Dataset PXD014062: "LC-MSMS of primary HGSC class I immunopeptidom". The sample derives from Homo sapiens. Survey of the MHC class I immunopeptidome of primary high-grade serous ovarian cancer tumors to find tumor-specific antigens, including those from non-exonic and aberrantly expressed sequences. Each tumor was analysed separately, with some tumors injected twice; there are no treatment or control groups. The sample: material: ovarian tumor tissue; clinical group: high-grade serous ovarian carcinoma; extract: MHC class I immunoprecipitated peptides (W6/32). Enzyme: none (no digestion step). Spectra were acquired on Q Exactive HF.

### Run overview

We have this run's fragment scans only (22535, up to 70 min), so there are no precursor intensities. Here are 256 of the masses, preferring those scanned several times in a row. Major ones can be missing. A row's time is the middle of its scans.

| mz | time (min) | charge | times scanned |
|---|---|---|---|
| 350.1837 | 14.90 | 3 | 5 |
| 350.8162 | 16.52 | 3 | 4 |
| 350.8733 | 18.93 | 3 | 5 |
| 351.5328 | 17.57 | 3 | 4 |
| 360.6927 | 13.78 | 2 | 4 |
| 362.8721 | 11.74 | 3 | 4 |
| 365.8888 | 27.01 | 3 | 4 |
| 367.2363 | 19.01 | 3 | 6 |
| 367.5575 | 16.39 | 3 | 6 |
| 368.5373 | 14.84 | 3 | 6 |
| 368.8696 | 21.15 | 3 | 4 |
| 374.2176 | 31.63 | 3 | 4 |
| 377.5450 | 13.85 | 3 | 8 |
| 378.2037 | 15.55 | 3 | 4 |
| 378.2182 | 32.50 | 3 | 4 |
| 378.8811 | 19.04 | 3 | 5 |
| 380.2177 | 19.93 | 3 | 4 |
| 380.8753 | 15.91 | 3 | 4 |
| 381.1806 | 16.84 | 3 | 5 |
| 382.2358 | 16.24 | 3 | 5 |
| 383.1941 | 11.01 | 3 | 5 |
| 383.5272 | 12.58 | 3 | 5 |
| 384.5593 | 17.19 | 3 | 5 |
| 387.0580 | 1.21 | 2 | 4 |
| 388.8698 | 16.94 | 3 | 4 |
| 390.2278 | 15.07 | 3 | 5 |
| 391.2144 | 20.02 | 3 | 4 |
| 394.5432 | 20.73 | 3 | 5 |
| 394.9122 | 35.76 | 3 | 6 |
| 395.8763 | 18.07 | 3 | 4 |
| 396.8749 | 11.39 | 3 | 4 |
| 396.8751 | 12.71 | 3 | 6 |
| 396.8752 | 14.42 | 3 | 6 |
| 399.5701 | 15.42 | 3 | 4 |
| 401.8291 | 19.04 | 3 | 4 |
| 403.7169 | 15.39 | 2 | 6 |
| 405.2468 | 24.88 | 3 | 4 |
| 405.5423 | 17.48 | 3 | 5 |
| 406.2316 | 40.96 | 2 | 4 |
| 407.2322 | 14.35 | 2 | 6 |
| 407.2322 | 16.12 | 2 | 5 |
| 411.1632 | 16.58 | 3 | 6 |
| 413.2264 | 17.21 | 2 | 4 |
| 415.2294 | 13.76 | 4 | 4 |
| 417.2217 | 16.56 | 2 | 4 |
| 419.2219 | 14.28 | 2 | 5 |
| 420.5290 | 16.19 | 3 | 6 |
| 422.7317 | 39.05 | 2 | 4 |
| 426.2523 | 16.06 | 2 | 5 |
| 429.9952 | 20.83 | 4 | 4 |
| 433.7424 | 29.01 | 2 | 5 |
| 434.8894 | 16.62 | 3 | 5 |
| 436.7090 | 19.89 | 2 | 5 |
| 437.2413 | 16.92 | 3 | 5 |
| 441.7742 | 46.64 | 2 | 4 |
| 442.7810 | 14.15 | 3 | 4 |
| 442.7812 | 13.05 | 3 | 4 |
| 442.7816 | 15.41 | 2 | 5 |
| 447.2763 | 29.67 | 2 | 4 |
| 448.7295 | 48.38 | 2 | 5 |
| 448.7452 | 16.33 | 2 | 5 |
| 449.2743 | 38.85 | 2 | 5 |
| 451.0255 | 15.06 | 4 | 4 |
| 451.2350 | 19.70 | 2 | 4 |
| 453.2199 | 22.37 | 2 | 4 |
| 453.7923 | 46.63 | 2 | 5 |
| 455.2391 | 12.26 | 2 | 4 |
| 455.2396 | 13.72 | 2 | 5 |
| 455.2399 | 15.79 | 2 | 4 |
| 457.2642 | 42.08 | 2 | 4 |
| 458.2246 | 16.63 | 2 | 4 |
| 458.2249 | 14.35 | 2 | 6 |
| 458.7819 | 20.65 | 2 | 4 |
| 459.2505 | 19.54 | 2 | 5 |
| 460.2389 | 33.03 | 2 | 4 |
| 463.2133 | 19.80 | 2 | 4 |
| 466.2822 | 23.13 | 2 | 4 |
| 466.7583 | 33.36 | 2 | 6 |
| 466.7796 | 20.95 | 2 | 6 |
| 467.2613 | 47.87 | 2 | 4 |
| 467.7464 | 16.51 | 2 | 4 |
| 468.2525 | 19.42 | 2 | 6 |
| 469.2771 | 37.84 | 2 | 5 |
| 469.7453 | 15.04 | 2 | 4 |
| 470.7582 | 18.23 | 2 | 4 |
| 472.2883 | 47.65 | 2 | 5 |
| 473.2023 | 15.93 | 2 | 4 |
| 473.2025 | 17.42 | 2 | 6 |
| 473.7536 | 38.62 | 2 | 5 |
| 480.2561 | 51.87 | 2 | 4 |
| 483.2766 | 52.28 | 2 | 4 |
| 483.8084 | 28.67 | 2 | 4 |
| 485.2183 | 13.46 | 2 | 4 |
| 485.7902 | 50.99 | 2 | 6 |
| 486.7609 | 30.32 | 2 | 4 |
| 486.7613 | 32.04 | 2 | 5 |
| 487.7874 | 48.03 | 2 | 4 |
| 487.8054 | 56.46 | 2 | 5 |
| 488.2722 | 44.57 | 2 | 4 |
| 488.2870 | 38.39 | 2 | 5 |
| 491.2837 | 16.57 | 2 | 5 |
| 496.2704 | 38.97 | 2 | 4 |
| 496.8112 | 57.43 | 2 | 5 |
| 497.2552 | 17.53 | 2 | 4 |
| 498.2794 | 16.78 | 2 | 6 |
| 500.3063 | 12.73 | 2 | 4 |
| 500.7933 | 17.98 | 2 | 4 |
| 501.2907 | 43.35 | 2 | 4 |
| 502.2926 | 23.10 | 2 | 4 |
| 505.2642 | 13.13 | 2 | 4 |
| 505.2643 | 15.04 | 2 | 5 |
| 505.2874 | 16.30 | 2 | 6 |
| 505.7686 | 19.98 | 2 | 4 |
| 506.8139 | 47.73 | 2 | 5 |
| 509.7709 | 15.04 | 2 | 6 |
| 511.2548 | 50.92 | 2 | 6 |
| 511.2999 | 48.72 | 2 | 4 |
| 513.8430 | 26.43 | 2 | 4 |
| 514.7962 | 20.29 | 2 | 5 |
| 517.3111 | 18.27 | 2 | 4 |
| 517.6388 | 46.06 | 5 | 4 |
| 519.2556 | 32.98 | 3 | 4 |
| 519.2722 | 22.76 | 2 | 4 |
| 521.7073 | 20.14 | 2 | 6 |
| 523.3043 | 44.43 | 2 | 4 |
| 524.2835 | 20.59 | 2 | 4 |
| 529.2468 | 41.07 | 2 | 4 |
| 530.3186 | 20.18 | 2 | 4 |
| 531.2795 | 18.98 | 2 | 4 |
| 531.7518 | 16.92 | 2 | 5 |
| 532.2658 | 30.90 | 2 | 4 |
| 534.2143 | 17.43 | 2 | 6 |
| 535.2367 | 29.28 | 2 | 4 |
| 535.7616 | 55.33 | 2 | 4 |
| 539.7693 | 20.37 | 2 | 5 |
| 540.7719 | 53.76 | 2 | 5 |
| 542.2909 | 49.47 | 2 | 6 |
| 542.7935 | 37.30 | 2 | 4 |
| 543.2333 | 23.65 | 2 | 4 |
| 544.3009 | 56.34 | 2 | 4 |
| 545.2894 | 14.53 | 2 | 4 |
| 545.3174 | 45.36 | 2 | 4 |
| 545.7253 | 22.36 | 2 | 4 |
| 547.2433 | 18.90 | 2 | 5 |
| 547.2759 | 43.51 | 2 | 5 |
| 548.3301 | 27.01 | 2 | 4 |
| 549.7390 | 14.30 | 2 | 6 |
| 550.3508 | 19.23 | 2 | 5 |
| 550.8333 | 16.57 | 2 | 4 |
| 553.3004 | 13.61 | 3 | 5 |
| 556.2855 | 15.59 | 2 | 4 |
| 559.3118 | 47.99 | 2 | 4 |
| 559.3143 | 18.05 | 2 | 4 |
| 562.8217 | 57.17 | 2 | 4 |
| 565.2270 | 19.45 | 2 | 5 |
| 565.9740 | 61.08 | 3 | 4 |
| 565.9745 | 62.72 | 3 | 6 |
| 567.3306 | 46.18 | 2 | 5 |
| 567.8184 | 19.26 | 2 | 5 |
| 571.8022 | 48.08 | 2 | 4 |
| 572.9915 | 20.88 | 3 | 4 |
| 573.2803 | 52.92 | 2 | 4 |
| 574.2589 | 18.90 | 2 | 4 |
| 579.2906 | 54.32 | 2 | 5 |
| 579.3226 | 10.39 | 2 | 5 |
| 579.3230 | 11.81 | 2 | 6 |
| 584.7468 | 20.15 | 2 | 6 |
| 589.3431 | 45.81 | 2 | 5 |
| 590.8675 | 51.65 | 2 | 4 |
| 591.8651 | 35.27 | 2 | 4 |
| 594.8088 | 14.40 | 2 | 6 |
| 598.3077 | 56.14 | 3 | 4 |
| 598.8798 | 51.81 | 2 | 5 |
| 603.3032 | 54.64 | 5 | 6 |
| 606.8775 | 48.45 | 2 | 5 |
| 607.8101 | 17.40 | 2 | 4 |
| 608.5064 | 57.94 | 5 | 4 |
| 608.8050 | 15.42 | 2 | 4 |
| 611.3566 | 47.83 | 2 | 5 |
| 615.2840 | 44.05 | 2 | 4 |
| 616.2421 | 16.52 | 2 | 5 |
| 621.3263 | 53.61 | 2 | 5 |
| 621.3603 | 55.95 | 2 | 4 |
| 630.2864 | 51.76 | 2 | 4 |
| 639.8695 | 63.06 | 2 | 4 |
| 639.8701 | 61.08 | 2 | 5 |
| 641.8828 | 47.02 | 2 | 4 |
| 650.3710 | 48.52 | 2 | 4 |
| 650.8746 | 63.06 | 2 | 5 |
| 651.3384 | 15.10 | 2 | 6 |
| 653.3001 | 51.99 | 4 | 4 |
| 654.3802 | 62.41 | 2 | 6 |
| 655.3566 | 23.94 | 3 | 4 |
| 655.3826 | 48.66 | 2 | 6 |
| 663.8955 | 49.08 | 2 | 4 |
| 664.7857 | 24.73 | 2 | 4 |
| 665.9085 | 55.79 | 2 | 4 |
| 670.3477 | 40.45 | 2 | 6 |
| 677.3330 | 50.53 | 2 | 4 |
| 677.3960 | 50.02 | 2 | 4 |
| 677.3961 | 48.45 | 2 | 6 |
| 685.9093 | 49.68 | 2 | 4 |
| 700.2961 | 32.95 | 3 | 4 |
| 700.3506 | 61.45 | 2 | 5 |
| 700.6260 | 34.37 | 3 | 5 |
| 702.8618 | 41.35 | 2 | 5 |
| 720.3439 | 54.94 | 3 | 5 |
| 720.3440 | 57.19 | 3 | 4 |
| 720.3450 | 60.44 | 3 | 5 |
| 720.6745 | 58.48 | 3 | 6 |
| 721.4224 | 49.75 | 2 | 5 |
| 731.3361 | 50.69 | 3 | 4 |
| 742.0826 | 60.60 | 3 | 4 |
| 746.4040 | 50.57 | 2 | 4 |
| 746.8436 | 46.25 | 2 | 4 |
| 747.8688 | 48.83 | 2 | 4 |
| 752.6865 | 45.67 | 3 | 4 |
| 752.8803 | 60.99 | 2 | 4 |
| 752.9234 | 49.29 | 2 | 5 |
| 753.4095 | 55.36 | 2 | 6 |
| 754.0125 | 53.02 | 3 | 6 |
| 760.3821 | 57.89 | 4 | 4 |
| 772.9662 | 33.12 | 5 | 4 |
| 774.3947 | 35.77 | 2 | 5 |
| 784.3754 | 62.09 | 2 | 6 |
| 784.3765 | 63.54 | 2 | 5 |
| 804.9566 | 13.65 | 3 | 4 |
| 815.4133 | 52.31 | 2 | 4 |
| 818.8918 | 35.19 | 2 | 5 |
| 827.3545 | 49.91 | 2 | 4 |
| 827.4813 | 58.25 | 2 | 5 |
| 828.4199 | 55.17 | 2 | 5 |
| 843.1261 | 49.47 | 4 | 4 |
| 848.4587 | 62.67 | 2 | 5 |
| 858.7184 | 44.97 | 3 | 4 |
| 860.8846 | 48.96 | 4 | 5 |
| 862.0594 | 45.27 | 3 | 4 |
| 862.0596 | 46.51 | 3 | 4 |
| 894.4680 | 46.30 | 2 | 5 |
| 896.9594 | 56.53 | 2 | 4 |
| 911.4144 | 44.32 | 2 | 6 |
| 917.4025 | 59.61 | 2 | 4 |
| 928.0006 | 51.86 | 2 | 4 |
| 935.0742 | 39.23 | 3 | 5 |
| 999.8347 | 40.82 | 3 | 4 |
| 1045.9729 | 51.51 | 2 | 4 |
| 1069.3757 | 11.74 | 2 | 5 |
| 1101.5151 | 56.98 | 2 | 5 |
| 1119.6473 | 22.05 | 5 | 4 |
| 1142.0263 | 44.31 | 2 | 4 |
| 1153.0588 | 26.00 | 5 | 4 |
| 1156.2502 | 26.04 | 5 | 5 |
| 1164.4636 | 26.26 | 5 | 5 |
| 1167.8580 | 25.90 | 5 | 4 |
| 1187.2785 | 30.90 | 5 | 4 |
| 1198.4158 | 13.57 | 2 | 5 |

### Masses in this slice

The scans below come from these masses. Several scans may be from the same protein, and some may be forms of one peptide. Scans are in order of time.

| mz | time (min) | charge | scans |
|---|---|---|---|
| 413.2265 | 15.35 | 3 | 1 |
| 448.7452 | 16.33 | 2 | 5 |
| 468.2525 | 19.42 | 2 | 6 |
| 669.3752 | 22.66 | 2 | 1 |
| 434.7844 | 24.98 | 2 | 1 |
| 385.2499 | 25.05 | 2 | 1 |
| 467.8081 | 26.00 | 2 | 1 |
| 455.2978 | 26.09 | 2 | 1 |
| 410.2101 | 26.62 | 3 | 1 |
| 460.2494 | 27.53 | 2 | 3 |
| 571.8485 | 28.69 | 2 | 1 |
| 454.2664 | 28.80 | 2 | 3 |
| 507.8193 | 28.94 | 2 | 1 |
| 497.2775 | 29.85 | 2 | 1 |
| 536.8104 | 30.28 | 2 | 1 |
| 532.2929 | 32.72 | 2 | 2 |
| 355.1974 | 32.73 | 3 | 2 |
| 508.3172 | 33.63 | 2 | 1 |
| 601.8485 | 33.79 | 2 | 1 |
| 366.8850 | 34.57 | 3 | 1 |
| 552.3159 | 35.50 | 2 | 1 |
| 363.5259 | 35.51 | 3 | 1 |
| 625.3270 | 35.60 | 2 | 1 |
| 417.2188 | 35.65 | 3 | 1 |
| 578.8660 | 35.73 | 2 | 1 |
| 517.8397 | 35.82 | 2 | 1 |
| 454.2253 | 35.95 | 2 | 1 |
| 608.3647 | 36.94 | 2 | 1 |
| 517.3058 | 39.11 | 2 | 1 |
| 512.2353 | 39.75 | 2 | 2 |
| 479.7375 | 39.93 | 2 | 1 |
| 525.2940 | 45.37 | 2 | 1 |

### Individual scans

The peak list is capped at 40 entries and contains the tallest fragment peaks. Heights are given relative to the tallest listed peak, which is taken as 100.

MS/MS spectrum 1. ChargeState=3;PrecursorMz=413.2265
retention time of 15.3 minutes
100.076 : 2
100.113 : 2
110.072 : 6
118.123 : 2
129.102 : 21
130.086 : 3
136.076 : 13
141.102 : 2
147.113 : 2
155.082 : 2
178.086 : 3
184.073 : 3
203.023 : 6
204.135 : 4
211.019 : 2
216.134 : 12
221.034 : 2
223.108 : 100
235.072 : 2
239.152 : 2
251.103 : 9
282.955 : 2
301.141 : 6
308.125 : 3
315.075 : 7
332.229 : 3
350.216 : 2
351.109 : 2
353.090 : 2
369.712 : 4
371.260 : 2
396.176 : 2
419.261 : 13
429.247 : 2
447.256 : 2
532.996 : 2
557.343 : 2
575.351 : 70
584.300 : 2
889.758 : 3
Rank 1: AGGRASYGVSKGK, probability 99%
Protein: Heterogeneous nuclear ribonucleoprotein U (HNRNPU, Q00839)
Matched peaks: 147.113 = y1, 204.135 = y2, 332.229 = y3, 419.261 = y4, 575.351 = y6, 369.712 = y7 2+, 129.102 = y1-H2O, 130.086 = y1-NH3, 557.343 = y6-H2O, 308.125 = int. SYG, 136.076 = immonium Y

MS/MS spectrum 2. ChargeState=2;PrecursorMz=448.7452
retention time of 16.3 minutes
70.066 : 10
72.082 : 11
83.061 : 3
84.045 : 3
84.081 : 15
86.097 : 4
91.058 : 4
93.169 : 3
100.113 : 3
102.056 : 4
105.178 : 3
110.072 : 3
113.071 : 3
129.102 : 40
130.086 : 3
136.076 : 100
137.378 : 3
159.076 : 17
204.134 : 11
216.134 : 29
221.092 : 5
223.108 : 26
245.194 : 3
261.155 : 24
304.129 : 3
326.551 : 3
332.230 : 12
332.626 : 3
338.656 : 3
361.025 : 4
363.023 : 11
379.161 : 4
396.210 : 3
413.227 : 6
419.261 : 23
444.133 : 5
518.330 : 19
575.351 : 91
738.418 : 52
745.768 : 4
Against scan 1, this peptide measures about 341.18 Da lighter. Recurring here: that scan's y2, y3, y4 and y6.
Rank 1: ASYGVSKGK, probability 99%
Protein: Heterogeneous nuclear ribonucleoprotein U (HNRNPU, Q00839)
Matched peaks: 204.134 = y2, 332.230 = y3, 419.261 = y4, 518.330 = y5, 575.351 = y6, 738.418 = y7, 413.227 = y8 2+, 159.076 = b2, 379.161 = b4, 129.102 = y1-H2O, 130.086 = y1-NH3, 304.129 = b3-H2O, 216.134 = int. SK, 221.092 = int. YG, 72.082 = immonium V, 84.081 = immonium K-NH3, 136.076 = immonium Y

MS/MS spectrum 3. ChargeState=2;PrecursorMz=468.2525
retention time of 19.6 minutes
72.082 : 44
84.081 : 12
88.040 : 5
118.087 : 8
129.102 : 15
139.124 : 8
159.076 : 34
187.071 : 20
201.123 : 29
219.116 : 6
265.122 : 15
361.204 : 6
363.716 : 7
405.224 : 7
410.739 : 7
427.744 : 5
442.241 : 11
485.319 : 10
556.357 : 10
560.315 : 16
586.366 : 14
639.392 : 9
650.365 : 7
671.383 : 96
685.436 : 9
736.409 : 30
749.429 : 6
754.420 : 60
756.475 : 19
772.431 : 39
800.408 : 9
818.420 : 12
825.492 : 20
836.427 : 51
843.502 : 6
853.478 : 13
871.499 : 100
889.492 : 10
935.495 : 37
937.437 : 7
Rank 1: DAVRTKM[+15.9949]V, probability 99%
Protein: Eukaryotic translation initiation factor 3 subunit M (EIF3M, Q7L2H7)
Matched peaks: 118.087 = y1, 265.122 = y2, 650.365 = y5, 749.429 = y6, 410.739 = y7 2+, 187.071 = b2, 442.241 = b4, 671.383 = b6, 818.420 = b7, 201.123 = y2-CH4SO, 586.366 = y5-CH4SO, 685.436 = y6-CH4SO, 756.475 = y7-CH4SO, 754.420 = b7-CH4SO, 800.408 = b7-H2O, 88.040 = a1, 159.076 = a2, 935.495 = prec, 485.319 = int. VRTK, 72.082 = immonium V, 84.081 = immonium K-NH3

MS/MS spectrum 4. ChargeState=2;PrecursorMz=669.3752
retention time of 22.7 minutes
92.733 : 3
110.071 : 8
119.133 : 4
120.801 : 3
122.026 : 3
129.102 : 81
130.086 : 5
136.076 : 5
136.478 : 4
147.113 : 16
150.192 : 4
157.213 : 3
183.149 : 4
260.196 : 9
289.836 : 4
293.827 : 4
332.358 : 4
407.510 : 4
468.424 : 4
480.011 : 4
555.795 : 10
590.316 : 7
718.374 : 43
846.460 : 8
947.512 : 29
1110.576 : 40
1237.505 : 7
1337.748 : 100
Rank 1: KVYTKGAGSGELK, probability 99%
Protein: Filamin-A (FLNA, P21333)
Matched peaks: 147.113 = y1, 260.196 = y2, 590.316 = y6, 718.374 = y8, 846.460 = y9, 947.512 = y10, 1110.576 = y11, 555.795 = y11 2+, 129.102 = y1-H2O, 130.086 = y1-NH3, 1337.748 = prec, 136.076 = immonium Y

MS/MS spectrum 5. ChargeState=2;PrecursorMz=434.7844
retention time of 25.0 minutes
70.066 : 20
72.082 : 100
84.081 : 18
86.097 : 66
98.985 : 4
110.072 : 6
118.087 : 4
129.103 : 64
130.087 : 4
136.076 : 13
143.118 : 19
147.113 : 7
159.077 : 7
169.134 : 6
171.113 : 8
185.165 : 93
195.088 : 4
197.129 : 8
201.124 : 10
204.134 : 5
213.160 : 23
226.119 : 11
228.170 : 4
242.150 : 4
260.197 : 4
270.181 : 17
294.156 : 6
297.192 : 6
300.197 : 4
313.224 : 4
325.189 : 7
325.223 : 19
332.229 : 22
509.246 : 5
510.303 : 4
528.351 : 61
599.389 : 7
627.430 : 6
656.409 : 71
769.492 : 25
Rank 1: VLGAPVKGK, probability 99%
Protein: Probable ATP-dependent RNA helicase DDX56 (DDX56, Q9NY93)
Matched peaks: 147.113 = y1, 204.134 = y2, 332.229 = y3, 528.351 = y5, 599.389 = y6, 300.197 = y6 2+, 656.409 = y7, 769.492 = y8, 213.160 = b2, 270.181 = b3, 129.103 = y1-H2O, 130.087 = y1-NH3, 185.165 = a2, 143.118 = int. LG-CO, 169.134 = int. PV-CO, 171.113 = int. LG, 197.129 = int. PV, 226.119 = int. GAP, 228.170 = int. VK, 242.150 = int. LGA, 325.189 = int. GAPV, 325.223 = int. PVK, 70.066 = immonium P, 72.082 = immonium V, 84.081 = immonium K-NH3, 86.097 = immonium L/I

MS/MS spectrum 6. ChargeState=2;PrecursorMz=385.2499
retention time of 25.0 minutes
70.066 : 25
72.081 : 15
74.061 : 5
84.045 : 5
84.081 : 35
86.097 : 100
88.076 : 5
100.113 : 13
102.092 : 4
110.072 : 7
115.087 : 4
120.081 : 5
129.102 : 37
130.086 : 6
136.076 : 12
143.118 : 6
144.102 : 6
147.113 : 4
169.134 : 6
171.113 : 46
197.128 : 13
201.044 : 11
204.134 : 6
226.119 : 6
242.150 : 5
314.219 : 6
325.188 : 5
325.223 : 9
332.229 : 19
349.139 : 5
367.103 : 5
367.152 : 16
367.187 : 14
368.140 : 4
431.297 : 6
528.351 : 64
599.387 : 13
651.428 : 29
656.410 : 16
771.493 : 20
Relative to scan 5, the neutral mass is about 99.07 Da lighter. Recurring here: that scan's y1, y2, y3, y5, y6 and y7. Shifted by that mass: that scan's b3 to 171.113 (b2 here).
Rank 1: LGAPVKGK, probability 99%
Protein: Probable ATP-dependent RNA helicase DDX56 (DDX56, Q9NY93)
Matched peaks: 147.113 = y1, 204.134 = y2, 332.229 = y3, 431.297 = y4, 528.351 = y5, 599.387 = y6, 656.410 = y7, 171.113 = b2, 242.150 = b3, 129.102 = y1-H2O, 130.086 = y1-NH3, 314.219 = y3-H2O, 143.118 = a2, 169.134 = int. PV-CO, 197.128 = int. PV, 226.119 = int. GAP, 325.188 = int. GAPV, 325.223 = int. PVK, 70.066 = immonium P, 72.081 = immonium V, 84.081 = immonium K-NH3, 86.097 = immonium L/I

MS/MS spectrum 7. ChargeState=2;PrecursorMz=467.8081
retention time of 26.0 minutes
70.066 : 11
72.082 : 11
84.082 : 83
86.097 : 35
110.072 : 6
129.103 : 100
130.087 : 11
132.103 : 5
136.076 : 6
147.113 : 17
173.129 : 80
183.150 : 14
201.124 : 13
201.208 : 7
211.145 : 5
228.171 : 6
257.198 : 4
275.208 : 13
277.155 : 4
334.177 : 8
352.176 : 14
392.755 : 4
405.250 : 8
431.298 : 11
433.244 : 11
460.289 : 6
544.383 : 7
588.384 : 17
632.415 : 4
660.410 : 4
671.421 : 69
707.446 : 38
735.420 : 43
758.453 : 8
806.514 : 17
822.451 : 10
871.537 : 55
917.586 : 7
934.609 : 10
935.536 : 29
Rank 1: KVYLGVKK, probability 99%
Protein: Arf-GAP with Rho-GAP domain, ANK repeat and PH domain-containing protein 1 (ARAP1, Q96P48)
Matched peaks: 147.113 = y1, 275.208 = y2, 431.298 = y4, 544.383 = y5, 707.446 = y6, 806.514 = y7, 228.171 = b2, 660.410 = b6, 129.103 = y1-H2O, 130.087 = y1-NH3, 257.198 = y2-H2O, 211.145 = b2-NH3, 632.415 = a6, 934.609 = prec, 334.177 = int. YLG, 433.244 = int. VYLG, 72.082 = immonium V, 84.082 = immonium K-NH3, 86.097 = immonium L/I, 136.076 = immonium Y

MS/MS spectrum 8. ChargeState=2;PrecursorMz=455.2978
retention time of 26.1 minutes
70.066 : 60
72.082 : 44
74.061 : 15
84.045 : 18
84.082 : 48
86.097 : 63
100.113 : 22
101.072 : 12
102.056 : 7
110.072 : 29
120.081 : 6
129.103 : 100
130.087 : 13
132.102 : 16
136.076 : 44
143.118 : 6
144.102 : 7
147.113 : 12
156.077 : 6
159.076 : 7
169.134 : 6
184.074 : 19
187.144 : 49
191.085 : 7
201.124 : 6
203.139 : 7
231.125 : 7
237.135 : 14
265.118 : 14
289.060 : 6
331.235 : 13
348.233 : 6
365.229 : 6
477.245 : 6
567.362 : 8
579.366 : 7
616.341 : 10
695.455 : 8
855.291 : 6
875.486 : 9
Rank 1: TLKHVKAL, probability 99%
Protein: Class E basic helix-loop-helix protein 40 (BHLHE40, O14503)
Matched peaks: 132.102 = y1, 203.139 = y2, 331.235 = y3, 567.362 = y5, 695.455 = y6, 348.233 = y6 2+, 579.366 = b5, 74.061 = a1, 187.144 = a2, 365.229 = int. KHV, 72.082 = immonium V, 84.082 = immonium K-NH3, 86.097 = immonium L/I, 110.072 = immonium H

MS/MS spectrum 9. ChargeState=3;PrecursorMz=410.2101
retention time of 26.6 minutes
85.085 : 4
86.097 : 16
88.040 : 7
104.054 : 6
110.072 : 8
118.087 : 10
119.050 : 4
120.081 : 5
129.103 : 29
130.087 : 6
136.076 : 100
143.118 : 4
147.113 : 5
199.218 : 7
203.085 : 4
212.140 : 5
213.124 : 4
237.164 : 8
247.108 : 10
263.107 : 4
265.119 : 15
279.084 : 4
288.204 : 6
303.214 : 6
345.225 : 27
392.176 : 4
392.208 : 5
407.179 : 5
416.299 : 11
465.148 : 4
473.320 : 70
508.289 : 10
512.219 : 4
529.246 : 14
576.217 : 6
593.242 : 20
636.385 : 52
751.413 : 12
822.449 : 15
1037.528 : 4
Rank 1: KMM[+15.9949]ADYGIRK, probability 65%; or KM[+15.9949]MADYGIRK, probability 30%
Protein: Ubiquitin D (UBD, O15205)
Matched peaks for the first candidate: 147.113 = y1, 303.214 = y2, 416.299 = y3, 473.320 = y4, 237.164 = y4 2+, 636.385 = y5, 751.413 = y6, 822.449 = y7, 407.179 = b3, 593.242 = b5, 129.103 = y1-H2O, 130.087 = y1-NH3, 529.246 = b5-CH4SO, 576.217 = b5-NH3, 279.084 = int. MM[+15.9949], 465.148 = int. MM[+15.9949]AD, 86.097 = immonium L/I, 88.040 = immonium D, 104.054 = immonium M, 136.076 = immonium Y

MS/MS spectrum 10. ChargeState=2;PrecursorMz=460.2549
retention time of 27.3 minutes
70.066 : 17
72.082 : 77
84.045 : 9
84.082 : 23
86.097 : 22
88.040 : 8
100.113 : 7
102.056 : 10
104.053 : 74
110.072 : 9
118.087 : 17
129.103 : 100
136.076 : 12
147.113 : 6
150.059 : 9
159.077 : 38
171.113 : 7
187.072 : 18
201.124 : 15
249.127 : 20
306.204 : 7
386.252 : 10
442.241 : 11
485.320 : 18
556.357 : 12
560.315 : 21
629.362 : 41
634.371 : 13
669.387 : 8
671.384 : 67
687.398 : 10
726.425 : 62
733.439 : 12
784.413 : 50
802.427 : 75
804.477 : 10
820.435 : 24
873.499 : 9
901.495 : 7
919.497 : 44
Against scan 3, the neutral mass is about 16.00 Da lighter. The peaks in common include scan 3's b2, b4, b6 and y1. Moved by the same mass: scan 3's b7 to 802.427, y2 to 249.127, y5 to 634.371, y6 to 733.439.
Rank 1: DAVRTKMV, probability 99%
Protein: Eukaryotic translation initiation factor 3 subunit M (EIF3M, Q7L2H7)
Matched peaks: 118.087 = y1, 249.127 = y2, 634.371 = y5, 733.439 = y6, 804.477 = y7, 187.072 = b2, 442.241 = b4, 671.384 = b6, 802.427 = b7, 784.413 = b7-H2O, 88.040 = a1, 159.077 = a2, 171.113 = int. AV, 386.252 = int. RTK, 485.320 = int. VRTK, 72.082 = immonium V, 84.082 = immonium K-NH3, 104.053 = immonium M

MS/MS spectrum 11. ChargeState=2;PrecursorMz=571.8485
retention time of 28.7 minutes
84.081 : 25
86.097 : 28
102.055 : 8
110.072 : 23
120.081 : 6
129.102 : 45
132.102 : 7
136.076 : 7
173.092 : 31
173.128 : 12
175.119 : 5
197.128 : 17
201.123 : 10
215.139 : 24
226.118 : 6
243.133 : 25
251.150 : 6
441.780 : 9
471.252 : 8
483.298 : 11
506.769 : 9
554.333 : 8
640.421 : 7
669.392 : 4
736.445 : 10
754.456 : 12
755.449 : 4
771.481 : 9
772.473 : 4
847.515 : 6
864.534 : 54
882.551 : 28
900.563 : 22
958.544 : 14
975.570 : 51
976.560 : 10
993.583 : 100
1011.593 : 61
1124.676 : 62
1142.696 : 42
Rank 1: EIKRINKEL, probability 99%
Protein: AP-2 complex subunit alpha-1 (AP2A1, O95782) (or a close relative)
Matched peaks: 132.102 = y1, 772.473 = y6, 900.563 = y7, 243.133 = b2, 754.456 = b6, 882.551 = b7, 441.780 = b7 2+, 1011.593 = b8, 755.449 = y6-NH3, 736.445 = b6-H2O, 864.534 = b7-H2O, 993.583 = b8-H2O, 102.055 = a1, 215.139 = a2, 1142.696 = prec, 84.081 = immonium K-NH3, 86.097 = immonium L/I

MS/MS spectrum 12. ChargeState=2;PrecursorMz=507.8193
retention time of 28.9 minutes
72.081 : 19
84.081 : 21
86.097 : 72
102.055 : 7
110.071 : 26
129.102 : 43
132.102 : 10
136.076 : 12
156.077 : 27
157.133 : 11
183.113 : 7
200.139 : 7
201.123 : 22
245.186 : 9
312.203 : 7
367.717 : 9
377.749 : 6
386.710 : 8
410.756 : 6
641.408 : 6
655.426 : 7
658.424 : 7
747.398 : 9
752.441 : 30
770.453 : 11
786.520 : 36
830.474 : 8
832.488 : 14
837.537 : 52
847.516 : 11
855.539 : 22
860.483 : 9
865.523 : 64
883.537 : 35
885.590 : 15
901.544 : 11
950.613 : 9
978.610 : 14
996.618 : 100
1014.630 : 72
Rank 1: EVKRKELL, probability 95%
Protein: Zinc finger and BTB domain-containing protein 6 (ZBTB6, Q15916)
Matched peaks: 132.102 = y1, 245.186 = y2, 658.424 = y5, 786.520 = y6, 885.590 = y7, 641.408 = b5, 770.453 = b6, 883.537 = b7, 312.203 = b5-H2O 2+, 752.441 = b6-H2O, 865.523 = b7-H2O, 102.055 = a1, 201.123 = a2, 855.539 = a7, 1014.630 = prec, 72.081 = immonium V, 84.081 = immonium K-NH3, 86.097 = immonium L/I

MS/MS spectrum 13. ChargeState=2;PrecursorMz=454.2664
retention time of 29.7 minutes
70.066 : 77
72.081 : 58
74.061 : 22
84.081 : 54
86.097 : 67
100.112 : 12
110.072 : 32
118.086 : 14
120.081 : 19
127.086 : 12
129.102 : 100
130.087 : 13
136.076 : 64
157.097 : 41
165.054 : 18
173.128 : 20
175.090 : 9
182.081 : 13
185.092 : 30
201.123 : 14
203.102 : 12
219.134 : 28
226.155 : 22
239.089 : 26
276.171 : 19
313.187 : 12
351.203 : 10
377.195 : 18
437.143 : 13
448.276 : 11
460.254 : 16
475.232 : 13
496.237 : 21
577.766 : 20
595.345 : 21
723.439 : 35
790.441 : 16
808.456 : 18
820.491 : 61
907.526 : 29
Rank 1: SPKFKTTV, probability 99%
Protein: AP-1 complex subunit mu-1 (AP1M1, Q9BXS5)
Matched peaks: 118.086 = y1, 219.134 = y2, 448.276 = y4, 595.345 = y5, 723.439 = y6, 820.491 = y7, 185.092 = b2, 313.187 = b3, 460.254 = b4, 790.441 = b7, 201.123 = y2-H2O, 157.097 = a2, 907.526 = prec, 203.102 = int. TT, 226.155 = int. PK, 276.171 = int. KF, 70.066 = immonium P, 72.081 = immonium V, 74.061 = immonium T, 84.081 = immonium K-NH3, 120.081 = immonium F

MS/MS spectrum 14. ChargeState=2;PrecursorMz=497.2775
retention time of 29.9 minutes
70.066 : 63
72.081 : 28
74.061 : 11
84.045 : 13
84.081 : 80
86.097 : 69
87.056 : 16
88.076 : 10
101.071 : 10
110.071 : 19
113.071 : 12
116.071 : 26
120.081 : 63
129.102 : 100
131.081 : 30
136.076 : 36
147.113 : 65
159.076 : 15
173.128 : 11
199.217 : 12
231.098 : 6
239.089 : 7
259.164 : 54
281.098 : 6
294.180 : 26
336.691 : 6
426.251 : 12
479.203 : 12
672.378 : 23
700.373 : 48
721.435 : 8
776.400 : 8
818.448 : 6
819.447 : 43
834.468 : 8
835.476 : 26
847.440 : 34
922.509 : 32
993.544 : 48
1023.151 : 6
Rank 1: ASNGRTLFK, probability 95%
Protein: DnaJ homolog subfamily C member 13 (DNAJC13, O75165)
Matched peaks: 147.113 = y1, 294.180 = y2, 721.435 = y6, 835.476 = y7, 922.509 = y8, 159.076 = b2, 700.373 = b7, 847.440 = b8, 129.102 = y1-H2O, 818.448 = y7-NH3, 131.081 = a2, 672.378 = a7, 819.447 = a8, 993.544 = prec, 74.061 = immonium T, 84.081 = immonium K-NH3, 86.097 = immonium L/I, 87.056 = immonium N, 120.081 = immonium F

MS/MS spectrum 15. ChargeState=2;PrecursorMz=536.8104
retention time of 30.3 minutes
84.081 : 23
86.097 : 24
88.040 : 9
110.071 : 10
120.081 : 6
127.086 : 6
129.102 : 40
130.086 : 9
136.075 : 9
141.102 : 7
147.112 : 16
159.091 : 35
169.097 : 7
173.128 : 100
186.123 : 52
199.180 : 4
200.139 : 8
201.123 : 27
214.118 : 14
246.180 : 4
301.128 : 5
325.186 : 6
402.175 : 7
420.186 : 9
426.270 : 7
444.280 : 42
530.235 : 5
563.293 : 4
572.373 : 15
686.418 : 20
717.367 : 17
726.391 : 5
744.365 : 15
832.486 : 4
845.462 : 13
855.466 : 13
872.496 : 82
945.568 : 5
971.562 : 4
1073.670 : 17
Rank 1: TVWNKPTVK, probability 99%
Protein: Prosaposin (PSAP, P07602)
Matched peaks: 147.112 = y1, 246.180 = y2, 444.280 = y4, 572.373 = y5, 686.418 = y6, 872.496 = y7, 971.562 = y8, 201.123 = b2, 726.391 = b6, 129.102 = y1-H2O, 130.086 = y1-NH3, 426.270 = y4-H2O, 855.466 = y7-NH3, 173.128 = a2, 301.128 = int. WN, 84.081 = immonium K-NH3, 159.091 = immonium W

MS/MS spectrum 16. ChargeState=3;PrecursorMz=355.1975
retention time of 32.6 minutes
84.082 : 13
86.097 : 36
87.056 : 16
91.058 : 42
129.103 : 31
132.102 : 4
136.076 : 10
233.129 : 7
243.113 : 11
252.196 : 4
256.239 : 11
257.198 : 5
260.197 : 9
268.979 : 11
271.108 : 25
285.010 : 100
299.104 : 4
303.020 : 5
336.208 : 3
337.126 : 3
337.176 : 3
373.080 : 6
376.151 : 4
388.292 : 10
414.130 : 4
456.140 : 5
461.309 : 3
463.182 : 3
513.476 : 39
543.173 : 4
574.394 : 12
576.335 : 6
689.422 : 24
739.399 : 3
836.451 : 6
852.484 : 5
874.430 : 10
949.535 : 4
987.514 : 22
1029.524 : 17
Rank 1: NPYDSVKKI, probability 99%
Protein: Ubiquitin D (UBD, O15205)
Matched peaks: 132.102 = y1, 260.197 = y2, 388.292 = y3, 574.394 = y5, 689.422 = y6, 852.484 = y7, 949.535 = y8, 336.208 = y6-H2O 2+, 87.056 = a1, 376.151 = int. PYD, 463.182 = int. PYDS, 84.082 = immonium K-NH3, 86.097 = immonium L/I, 136.076 = immonium Y

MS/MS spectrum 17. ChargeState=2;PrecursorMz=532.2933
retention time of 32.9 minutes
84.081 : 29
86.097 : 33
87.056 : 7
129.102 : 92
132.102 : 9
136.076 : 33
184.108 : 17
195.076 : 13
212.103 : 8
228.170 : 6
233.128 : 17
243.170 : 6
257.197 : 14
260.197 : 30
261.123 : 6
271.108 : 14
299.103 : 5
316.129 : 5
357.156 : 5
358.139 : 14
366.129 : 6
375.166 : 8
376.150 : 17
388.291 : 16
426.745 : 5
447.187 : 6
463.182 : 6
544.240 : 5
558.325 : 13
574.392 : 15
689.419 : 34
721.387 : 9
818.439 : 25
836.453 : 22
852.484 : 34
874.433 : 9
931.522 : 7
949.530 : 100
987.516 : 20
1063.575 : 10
The same neutral mass as scan 16, at another charge and at about the same time. Shared peaks include scan 16's y1, y2, y3, y5, y6, y7 and y8.
Rank 1: NPYDSVKKI, probability 99%
Protein: Ubiquitin D (UBD, O15205)
Matched peaks: 132.102 = y1, 260.197 = y2, 388.291 = y3, 574.392 = y5, 689.419 = y6, 852.484 = y7, 426.745 = y7 2+, 949.530 = y8, 212.103 = b2, 375.166 = b3, 243.170 = y2-NH3, 931.522 = y8-H2O, 195.076 = b2-NH3, 357.156 = b3-H2O, 358.139 = b3-NH3, 87.056 = a1, 184.108 = a2, 1063.575 = prec, 228.170 = int. VK, 233.128 = int. PY-CO, 257.197 = int. KK, 261.123 = int. PY, 366.129 = int. YDS, 376.150 = int. PYD, 463.182 = int. PYDS, 84.081 = immonium K-NH3, 86.097 = immonium L/I, 136.076 = immonium Y

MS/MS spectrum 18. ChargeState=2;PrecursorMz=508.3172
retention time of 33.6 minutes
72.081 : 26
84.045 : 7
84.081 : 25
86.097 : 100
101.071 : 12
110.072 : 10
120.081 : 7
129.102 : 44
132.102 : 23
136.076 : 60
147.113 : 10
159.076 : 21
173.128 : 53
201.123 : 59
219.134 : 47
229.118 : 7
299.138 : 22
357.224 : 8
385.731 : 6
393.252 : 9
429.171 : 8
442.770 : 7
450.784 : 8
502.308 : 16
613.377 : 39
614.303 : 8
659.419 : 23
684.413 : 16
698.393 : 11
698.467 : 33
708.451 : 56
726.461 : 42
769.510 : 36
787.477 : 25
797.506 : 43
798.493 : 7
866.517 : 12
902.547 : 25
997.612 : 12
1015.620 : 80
Rank 1: TVRQKIASL, probability 99%
Protein: Regulation of nuclear pre-mRNA domain-containing protein 1B (RPRD1B, Q9NQG5)
Matched peaks: 132.102 = y1, 219.134 = y2, 201.123 = b2, 357.224 = b3, 613.377 = b5, 726.461 = b6, 797.506 = b7, 442.770 = b8 2+, 708.451 = b6-H2O, 866.517 = b8-H2O, 173.128 = a2, 698.467 = a6, 1015.620 = prec, 159.076 = int. AS, 72.081 = immonium V, 84.045 = immonium Q-NH3, 84.081 = immonium K-NH3, 86.097 = immonium L/I, 101.071 = immonium Q

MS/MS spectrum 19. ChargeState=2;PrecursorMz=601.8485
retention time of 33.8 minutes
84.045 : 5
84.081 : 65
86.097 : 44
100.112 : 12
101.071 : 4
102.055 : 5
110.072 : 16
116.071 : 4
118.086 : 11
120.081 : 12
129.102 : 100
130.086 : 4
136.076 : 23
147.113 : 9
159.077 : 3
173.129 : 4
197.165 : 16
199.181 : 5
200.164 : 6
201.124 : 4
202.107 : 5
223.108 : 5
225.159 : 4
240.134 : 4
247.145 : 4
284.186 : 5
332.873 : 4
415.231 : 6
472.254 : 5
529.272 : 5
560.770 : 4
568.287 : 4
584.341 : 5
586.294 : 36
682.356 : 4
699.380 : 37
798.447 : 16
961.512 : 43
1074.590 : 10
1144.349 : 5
Rank 1: KLYVIGGGPNGK, probability 99%
Protein: Kelch-like protein 6 (KLHL6, Q8WZ60)
Matched peaks: 147.113 = y1, 415.231 = y4, 472.254 = y5, 529.272 = y6, 586.294 = y7, 699.380 = y8, 798.447 = y9, 961.512 = y10, 1074.590 = y11, 129.102 = y1-H2O, 130.086 = y1-NH3, 682.356 = y8-NH3, 225.159 = b2-NH3, 84.081 = immonium K-NH3, 86.097 = immonium L/I, 136.076 = immonium Y

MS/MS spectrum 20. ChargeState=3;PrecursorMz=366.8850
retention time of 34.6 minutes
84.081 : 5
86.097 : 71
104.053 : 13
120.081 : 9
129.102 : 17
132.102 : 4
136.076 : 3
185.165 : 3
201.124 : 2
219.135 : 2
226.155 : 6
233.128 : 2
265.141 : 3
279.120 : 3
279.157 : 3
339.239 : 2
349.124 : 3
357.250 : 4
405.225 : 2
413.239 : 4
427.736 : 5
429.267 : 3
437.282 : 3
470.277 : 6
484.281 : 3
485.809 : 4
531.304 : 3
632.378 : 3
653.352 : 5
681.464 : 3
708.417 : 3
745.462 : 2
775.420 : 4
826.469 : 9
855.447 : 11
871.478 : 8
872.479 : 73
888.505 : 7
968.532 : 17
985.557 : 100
Rank 1: LPYRRPPSI, probability 99%
Protein: Abl interactor 2 (ABI2, Q9NYB9)
Matched peaks: 132.102 = y1, 219.135 = y2, 413.239 = y4, 888.505 = y7, 985.557 = y8, 484.281 = b8 2+, 201.124 = y2-H2O, 708.417 = y6-NH3, 871.478 = y7-NH3, 968.532 = y8-NH3, 86.097 = immonium L/I, 136.076 = immonium Y

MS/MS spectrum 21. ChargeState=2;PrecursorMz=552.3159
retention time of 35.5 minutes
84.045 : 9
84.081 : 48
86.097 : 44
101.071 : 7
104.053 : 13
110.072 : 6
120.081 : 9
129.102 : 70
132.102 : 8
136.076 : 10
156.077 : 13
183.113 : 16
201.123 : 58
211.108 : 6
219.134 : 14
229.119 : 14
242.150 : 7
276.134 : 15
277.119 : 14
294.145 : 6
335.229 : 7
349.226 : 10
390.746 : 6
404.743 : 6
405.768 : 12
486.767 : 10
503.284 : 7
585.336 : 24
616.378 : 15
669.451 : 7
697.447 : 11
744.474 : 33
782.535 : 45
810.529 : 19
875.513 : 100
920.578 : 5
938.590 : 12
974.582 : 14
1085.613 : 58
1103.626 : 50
Rank 1: EVMKRIQSL, probability 99%
Protein: Ubiquitin carboxyl-terminal hydrolase 7 (USP7, Q93009)
Matched peaks: 132.102 = y1, 219.134 = y2, 616.378 = y5, 744.474 = y6, 875.513 = y7, 974.582 = y8, 229.119 = b2, 486.767 = b8 2+, 211.108 = b2-H2O, 201.123 = a2, 1103.626 = prec, 84.045 = immonium E-H2O, 84.081 = immonium K-NH3, 86.097 = immonium L/I, 101.071 = immonium Q, 104.053 = immonium M

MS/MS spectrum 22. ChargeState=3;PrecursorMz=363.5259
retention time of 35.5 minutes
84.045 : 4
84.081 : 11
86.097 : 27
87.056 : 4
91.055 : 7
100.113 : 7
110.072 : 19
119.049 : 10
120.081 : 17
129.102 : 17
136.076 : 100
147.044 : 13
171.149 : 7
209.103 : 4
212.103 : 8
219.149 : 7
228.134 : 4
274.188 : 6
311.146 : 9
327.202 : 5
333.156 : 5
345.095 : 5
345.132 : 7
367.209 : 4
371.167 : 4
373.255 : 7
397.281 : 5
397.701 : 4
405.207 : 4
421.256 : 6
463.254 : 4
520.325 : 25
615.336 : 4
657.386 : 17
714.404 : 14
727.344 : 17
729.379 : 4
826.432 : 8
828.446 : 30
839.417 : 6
Rank 1: YPNGHFVRV, probability 99%
Protein: DIS3-like exonuclease 1 (DIS3L, Q8TF46)
Matched peaks: 274.188 = y2, 373.255 = y3, 520.325 = y4, 657.386 = y5, 714.404 = y6, 828.446 = y7, 463.254 = y8 2+, 212.103 = int. PN, 87.056 = immonium N, 110.072 = immonium H, 120.081 = immonium F, 136.076 = immonium Y

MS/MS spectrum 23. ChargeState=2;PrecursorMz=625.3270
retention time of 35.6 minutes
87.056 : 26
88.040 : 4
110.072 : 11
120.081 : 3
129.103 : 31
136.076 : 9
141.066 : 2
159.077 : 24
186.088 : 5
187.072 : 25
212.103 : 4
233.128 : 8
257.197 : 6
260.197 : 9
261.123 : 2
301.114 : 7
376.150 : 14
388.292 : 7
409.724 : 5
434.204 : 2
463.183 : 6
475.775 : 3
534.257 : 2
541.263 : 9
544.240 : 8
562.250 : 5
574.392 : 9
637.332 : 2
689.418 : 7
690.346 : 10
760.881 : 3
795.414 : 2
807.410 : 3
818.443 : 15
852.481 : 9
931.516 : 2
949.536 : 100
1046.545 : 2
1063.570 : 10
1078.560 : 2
Relative to scan 17, this peptide measures about 186.07 Da heavier. Recurring here: that scan's y2, y3, y5, y6, y7 and y8.
Rank 1: DANPYDSVKKI, probability 99%
Protein: Ubiquitin D (UBD, O15205)
Matched peaks: 260.197 = y2, 388.292 = y3, 574.392 = y5, 689.418 = y6, 852.481 = y7, 949.536 = y8, 1063.570 = y9, 187.072 = b2, 301.114 = b3, 931.516 = y8-H2O, 1046.545 = y9-NH3, 88.040 = a1, 159.077 = a2, 186.088 = int. AN, 212.103 = int. NP, 233.128 = int. PY-CO, 257.197 = int. KK, 261.123 = int. PY, 376.150 = int. PYD, 463.183 = int. PYDS, 562.250 = int. PYDSV, 690.346 = int. PYDSVK, 87.056 = immonium N, 136.076 = immonium Y

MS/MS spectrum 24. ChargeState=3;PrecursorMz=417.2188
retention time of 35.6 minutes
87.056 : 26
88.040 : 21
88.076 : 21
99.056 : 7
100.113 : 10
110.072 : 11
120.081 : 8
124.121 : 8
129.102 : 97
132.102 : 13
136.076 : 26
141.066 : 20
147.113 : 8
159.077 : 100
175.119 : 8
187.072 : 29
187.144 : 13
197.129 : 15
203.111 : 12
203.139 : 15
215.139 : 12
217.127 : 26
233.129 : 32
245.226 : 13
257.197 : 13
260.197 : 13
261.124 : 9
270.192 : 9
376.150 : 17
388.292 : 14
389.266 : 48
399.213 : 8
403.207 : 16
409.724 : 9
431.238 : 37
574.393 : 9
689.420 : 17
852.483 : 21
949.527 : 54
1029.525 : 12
The same neutral mass as scan 23, in a different charge state and at about the same time. Recurring here: that scan's b2, y2, y3, y5, y6 and y7.
Rank 1: DANPYDSVKKI, probability 99%
Protein: Ubiquitin D (UBD, O15205)
Matched peaks: 132.102 = y1, 260.197 = y2, 388.292 = y3, 574.393 = y5, 689.420 = y6, 852.483 = y7, 187.072 = b2, 88.040 = a1, 159.077 = a2, 376.150 = int. PYD, 87.056 = immonium N, 136.076 = immonium Y

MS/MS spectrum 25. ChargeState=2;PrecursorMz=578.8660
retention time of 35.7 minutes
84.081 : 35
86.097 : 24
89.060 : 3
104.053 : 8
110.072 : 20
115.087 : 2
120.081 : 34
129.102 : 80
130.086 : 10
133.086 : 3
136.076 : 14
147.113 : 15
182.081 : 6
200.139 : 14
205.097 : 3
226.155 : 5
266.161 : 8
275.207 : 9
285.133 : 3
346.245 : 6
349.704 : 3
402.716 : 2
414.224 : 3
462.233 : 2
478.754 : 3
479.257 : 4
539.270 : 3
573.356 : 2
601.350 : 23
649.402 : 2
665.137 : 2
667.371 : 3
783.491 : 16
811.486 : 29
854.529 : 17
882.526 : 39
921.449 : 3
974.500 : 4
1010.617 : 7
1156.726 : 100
Rank 1: RLMSLPIAKK, probability 99%
Protein: Bombesin receptor-activated protein C6orf89 (C6orf89, Q6UWU4)
Matched peaks: 147.113 = y1, 275.207 = y2, 346.245 = y3, 601.350 = b5, 349.704 = b6 2+, 811.486 = b7, 882.526 = b8, 1010.617 = b9, 129.102 = y1-H2O, 130.086 = y1-NH3, 573.356 = a5, 783.491 = a7, 854.529 = a8, 1156.726 = prec, 84.081 = immonium K-NH3, 86.097 = immonium L/I, 104.053 = immonium M

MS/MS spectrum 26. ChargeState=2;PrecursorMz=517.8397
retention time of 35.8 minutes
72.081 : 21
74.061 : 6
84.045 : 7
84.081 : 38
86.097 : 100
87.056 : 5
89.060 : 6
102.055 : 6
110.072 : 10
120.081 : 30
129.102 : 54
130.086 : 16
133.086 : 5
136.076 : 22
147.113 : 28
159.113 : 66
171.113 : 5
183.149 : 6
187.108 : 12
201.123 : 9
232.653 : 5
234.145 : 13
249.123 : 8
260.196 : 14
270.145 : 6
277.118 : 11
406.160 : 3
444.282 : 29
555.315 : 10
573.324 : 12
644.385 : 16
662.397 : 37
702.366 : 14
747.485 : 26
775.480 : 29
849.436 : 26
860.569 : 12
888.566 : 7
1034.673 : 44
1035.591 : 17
Rank 1: RLPPPTILK, probability 99%
Protein: DNA-directed RNA polymerase III subunit RPC1 (POLR3A, O14802)
Matched peaks: 147.113 = y1, 260.196 = y2, 232.653 = b4 2+, 662.397 = b6, 775.480 = b7, 888.566 = b8, 129.102 = y1-H2O, 130.086 = y1-NH3, 644.385 = b6-H2O, 747.485 = a7, 860.569 = a8, 1034.673 = prec, 74.061 = immonium T, 84.081 = immonium K-NH3, 86.097 = immonium L/I

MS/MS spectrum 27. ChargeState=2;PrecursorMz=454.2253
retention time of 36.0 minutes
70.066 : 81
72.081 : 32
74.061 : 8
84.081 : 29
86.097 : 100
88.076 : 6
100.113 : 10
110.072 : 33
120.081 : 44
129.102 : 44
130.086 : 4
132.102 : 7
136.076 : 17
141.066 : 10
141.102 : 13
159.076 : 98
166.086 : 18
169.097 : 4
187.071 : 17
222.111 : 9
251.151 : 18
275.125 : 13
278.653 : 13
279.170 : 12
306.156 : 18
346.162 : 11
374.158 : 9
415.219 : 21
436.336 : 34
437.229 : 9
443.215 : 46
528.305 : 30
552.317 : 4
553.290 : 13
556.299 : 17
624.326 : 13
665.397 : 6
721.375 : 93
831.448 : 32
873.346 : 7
Rank 1: DAPAHHLF, probability 85%
Protein: RNA cytidine acetyltransferase (NAT10, Q9H0A0) (or a close relative)
Matched peaks: 166.086 = y1, 279.170 = y2, 553.290 = y4, 624.326 = y5, 721.375 = y6, 187.071 = b2, 159.076 = a2, 141.102 = int. AP-CO, 169.097 = int. AP, 251.151 = int. HL, 275.125 = int. HH, 306.156 = int. PAH, 346.162 = int. AHH, 443.215 = int. PAHH, 556.299 = int. PAHHL, 70.066 = immonium P, 86.097 = immonium L/I, 110.072 = immonium H, 120.081 = immonium F

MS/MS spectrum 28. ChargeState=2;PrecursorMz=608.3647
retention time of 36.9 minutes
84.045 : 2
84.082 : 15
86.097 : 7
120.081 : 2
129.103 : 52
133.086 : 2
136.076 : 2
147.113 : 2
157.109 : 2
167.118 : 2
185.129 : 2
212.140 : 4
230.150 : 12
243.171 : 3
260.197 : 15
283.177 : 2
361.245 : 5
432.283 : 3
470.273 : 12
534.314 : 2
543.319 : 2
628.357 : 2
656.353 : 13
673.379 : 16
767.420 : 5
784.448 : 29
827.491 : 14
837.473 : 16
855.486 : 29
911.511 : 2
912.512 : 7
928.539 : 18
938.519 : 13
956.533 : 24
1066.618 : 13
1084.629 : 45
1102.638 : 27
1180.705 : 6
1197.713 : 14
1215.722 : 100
Rank 1: RLAEWKATKL, probability 99%
Protein: Phosducin-like protein 3 (PDCL3, Q9H2J4)
Matched peaks: 260.197 = y2, 361.245 = y3, 432.283 = y4, 470.273 = b4, 656.353 = b5, 784.448 = b6, 855.486 = b7, 956.533 = b8, 1084.629 = b9, 243.171 = y2-NH3, 767.420 = b6-NH3, 837.473 = b7-H2O, 938.519 = b8-H2O, 1066.618 = b9-H2O, 628.357 = a5, 827.491 = a7, 928.539 = a8, 1215.722 = prec, 185.129 = int. LA, 212.140 = int. TK-H2O, 230.150 = int. TK, 84.045 = immonium E-H2O, 84.082 = immonium K-NH3, 86.097 = immonium L/I

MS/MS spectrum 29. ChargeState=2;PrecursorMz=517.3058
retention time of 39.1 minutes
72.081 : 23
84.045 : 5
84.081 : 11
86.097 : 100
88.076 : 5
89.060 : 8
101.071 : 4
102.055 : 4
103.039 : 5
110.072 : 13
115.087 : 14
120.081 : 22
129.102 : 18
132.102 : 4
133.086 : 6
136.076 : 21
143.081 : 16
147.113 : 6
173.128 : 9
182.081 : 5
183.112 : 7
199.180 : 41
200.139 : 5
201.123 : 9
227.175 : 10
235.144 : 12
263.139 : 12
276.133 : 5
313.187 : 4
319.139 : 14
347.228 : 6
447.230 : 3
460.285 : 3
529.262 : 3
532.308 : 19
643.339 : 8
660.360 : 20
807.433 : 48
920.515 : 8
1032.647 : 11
Rank 1: IIFQGQSLK, probability 99%
Protein: Splicing factor U2AF 65 kDa subunit (U2AF2, P26368)
Matched peaks: 147.113 = y1, 347.228 = y3, 532.308 = y5, 660.360 = y6, 807.433 = y7, 920.515 = y8, 227.175 = b2, 129.102 = y1-H2O, 643.339 = y6-NH3, 199.180 = a2, 173.128 = int. SL-CO, 183.112 = int. SL-H2O, 201.123 = int. SL, 276.133 = int. FQ, 84.045 = immonium Q-NH3, 84.081 = immonium K-NH3, 86.097 = immonium L/I, 101.071 = immonium Q, 120.081 = immonium F

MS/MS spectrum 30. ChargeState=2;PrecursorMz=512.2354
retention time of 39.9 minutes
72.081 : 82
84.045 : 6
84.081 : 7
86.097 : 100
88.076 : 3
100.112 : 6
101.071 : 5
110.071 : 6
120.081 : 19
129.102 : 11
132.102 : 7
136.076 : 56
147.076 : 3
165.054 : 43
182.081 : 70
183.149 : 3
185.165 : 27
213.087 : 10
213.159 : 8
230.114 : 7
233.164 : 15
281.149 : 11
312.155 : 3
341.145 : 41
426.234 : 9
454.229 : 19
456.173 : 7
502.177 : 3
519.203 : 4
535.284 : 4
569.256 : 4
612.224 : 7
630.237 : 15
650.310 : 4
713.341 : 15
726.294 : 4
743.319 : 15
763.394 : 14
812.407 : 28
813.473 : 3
Rank 1: SSDPDQLVY, probability 99%
Protein: Integrin alpha-7 (ITGA7, Q13683)
Matched peaks: 182.081 = y1, 281.149 = y2, 502.177 = b5, 630.237 = b6, 743.319 = b7, 612.224 = b6-H2O, 726.294 = b7-NH3, 147.076 = a2, 185.165 = int. LV-CO, 213.087 = int. DP, 213.159 = int. LV, 341.145 = int. PDQ, 454.229 = int. PDQL, 456.173 = int. DPDQ, 72.081 = immonium V, 84.045 = immonium Q-NH3, 86.097 = immonium L/I, 101.071 = immonium Q, 136.076 = immonium Y

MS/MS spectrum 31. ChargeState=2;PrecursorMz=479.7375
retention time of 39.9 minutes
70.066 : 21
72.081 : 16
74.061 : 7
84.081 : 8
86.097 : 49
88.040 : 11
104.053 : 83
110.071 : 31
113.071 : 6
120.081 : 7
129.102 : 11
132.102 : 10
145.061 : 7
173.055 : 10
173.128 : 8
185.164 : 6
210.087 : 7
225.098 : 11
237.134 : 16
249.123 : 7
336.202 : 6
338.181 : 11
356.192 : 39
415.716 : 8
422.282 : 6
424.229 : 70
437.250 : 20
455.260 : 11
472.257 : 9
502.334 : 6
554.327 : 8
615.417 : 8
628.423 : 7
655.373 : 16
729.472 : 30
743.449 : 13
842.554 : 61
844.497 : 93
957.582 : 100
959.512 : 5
Rank 1: DGMTVVHSI, probability 99%
Protein: Peptidyl-prolyl cis-trans isomerase C (PPIC, P45877)
Matched peaks: 132.102 = y1, 356.192 = y3, 455.260 = y4, 554.327 = y5, 655.373 = y6, 173.055 = b2, 338.181 = y3-H2O, 437.250 = y4-H2O, 88.040 = a1, 145.061 = a2, 336.202 = int. VVH, 72.081 = immonium V, 74.061 = immonium T, 86.097 = immonium L/I, 104.053 = immonium M, 110.071 = immonium H

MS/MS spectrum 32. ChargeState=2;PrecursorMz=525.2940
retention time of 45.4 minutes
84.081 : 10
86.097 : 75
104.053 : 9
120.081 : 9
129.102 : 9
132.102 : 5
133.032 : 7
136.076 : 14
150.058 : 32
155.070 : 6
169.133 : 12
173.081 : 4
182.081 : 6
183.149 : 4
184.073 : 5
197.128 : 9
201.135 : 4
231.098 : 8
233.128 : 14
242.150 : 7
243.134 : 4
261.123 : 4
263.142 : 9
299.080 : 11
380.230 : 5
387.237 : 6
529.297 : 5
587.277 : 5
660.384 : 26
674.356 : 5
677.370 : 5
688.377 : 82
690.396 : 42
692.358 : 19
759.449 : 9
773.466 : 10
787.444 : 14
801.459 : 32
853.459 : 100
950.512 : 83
Rank 1: VPYSRALIM, probability 99%
Protein: Lysoplasmalogenase TMEM86A (TMEM86A, Q8N2M4)
Matched peaks: 150.058 = y1, 263.142 = y2, 690.396 = y6, 853.459 = y7, 950.512 = y8, 197.128 = b2, 674.356 = b6, 787.444 = b7, 169.133 = a2, 759.449 = a7, 233.128 = int. PY-CO, 261.123 = int. PY, 688.377 = int. PYSRAL, 86.097 = immonium L/I, 104.053 = immonium M, 136.076 = immonium Y

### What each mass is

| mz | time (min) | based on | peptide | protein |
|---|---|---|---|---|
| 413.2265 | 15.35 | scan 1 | AGGRASYGVSKGK | HNRNPU |
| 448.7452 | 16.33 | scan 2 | ASYGVSKGK | HNRNPU |
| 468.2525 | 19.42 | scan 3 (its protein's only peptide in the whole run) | DAVRTKM[+15.9949]V | EIF3M (rests on one peptide) |
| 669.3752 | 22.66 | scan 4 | KVYTKGAGSGELK | FLNA |
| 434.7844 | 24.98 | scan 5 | VLGAPVKGK | DDX56 |
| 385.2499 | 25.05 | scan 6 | LGAPVKGK | DDX56 |
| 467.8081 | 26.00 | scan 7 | KVYLGVKK | ARAP1 |
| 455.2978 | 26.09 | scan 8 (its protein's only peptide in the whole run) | TLKHVKAL | BHLHE40 (rests on one peptide) |
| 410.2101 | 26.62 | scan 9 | KMM[+15.9949]ADYGIRK (site uncertain) | UBD |
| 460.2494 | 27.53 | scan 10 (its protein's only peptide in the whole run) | DAVRTKMV | EIF3M (rests on one peptide) |
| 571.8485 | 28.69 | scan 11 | EIKRINKEL | AP2A1 (or a close relative) |
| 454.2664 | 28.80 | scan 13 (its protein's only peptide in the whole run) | SPKFKTTV | AP1M1 (rests on one peptide) |
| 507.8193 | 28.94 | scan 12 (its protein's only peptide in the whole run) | EVKRKELL | ZBTB6 (rests on one peptide) |
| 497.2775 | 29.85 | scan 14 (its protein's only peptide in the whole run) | ASNGRTLFK | DNAJC13 (rests on one peptide) |
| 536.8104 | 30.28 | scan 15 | TVWNKPTVK | PSAP |
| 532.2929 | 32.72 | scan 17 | NPYDSVKKI | UBD |
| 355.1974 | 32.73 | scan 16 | NPYDSVKKI | UBD |
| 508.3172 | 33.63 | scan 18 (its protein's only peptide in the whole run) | TVRQKIASL | RPRD1B (rests on one peptide) |
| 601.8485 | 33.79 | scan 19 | KLYVIGGGPNGK | KLHL6 |
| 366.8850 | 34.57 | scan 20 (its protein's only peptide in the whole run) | LPYRRPPSI | ABI2 (rests on one peptide) |
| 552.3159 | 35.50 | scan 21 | EVMKRIQSL | USP7 |
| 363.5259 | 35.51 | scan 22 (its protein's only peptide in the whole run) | YPNGHFVRV | DIS3L (rests on one peptide) |
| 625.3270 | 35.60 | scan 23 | DANPYDSVKKI | UBD |
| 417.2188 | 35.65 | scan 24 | DANPYDSVKKI | UBD |
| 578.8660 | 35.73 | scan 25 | RLMSLPIAKK | C6orf89 |
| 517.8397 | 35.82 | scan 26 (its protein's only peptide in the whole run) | RLPPPTILK | POLR3A (rests on one peptide) |
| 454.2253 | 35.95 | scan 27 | DAPAHHLF | NAT10 (or a close relative) |
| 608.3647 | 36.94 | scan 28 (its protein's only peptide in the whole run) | RLAEWKATKL | PDCL3 (rests on one peptide) |
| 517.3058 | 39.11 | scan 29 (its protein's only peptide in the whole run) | IIFQGQSLK | U2AF2 (rests on one peptide) |
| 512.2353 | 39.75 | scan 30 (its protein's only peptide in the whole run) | SSDPDQLVY | ITGA7 (rests on one peptide) |
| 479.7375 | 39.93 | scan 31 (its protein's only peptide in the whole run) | DGMTVVHSI | PPIC (rests on one peptide) |
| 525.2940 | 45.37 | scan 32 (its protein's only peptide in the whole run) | VPYSRALIM | TMEM86A (rests on one peptide) |

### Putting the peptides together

- Scans 1 and 2: 2 peptides of Heterogeneous nuclear ribonucleoprotein U (HNRNPU, Q00839). These scans cover residues 321-333 of its 825 residues.
- Scans 5 and 6: 2 peptides of Probable ATP-dependent RNA helicase DDX56 (DDX56, Q9NY93). These scans cover residues 319-327 of its 547 residues.
- Scans 9, 16, 17, 23 and 24: 3 peptides of Ubiquitin D (UBD, O15205). These scans cover residues 23-33 and 143-152 of its 165 residues.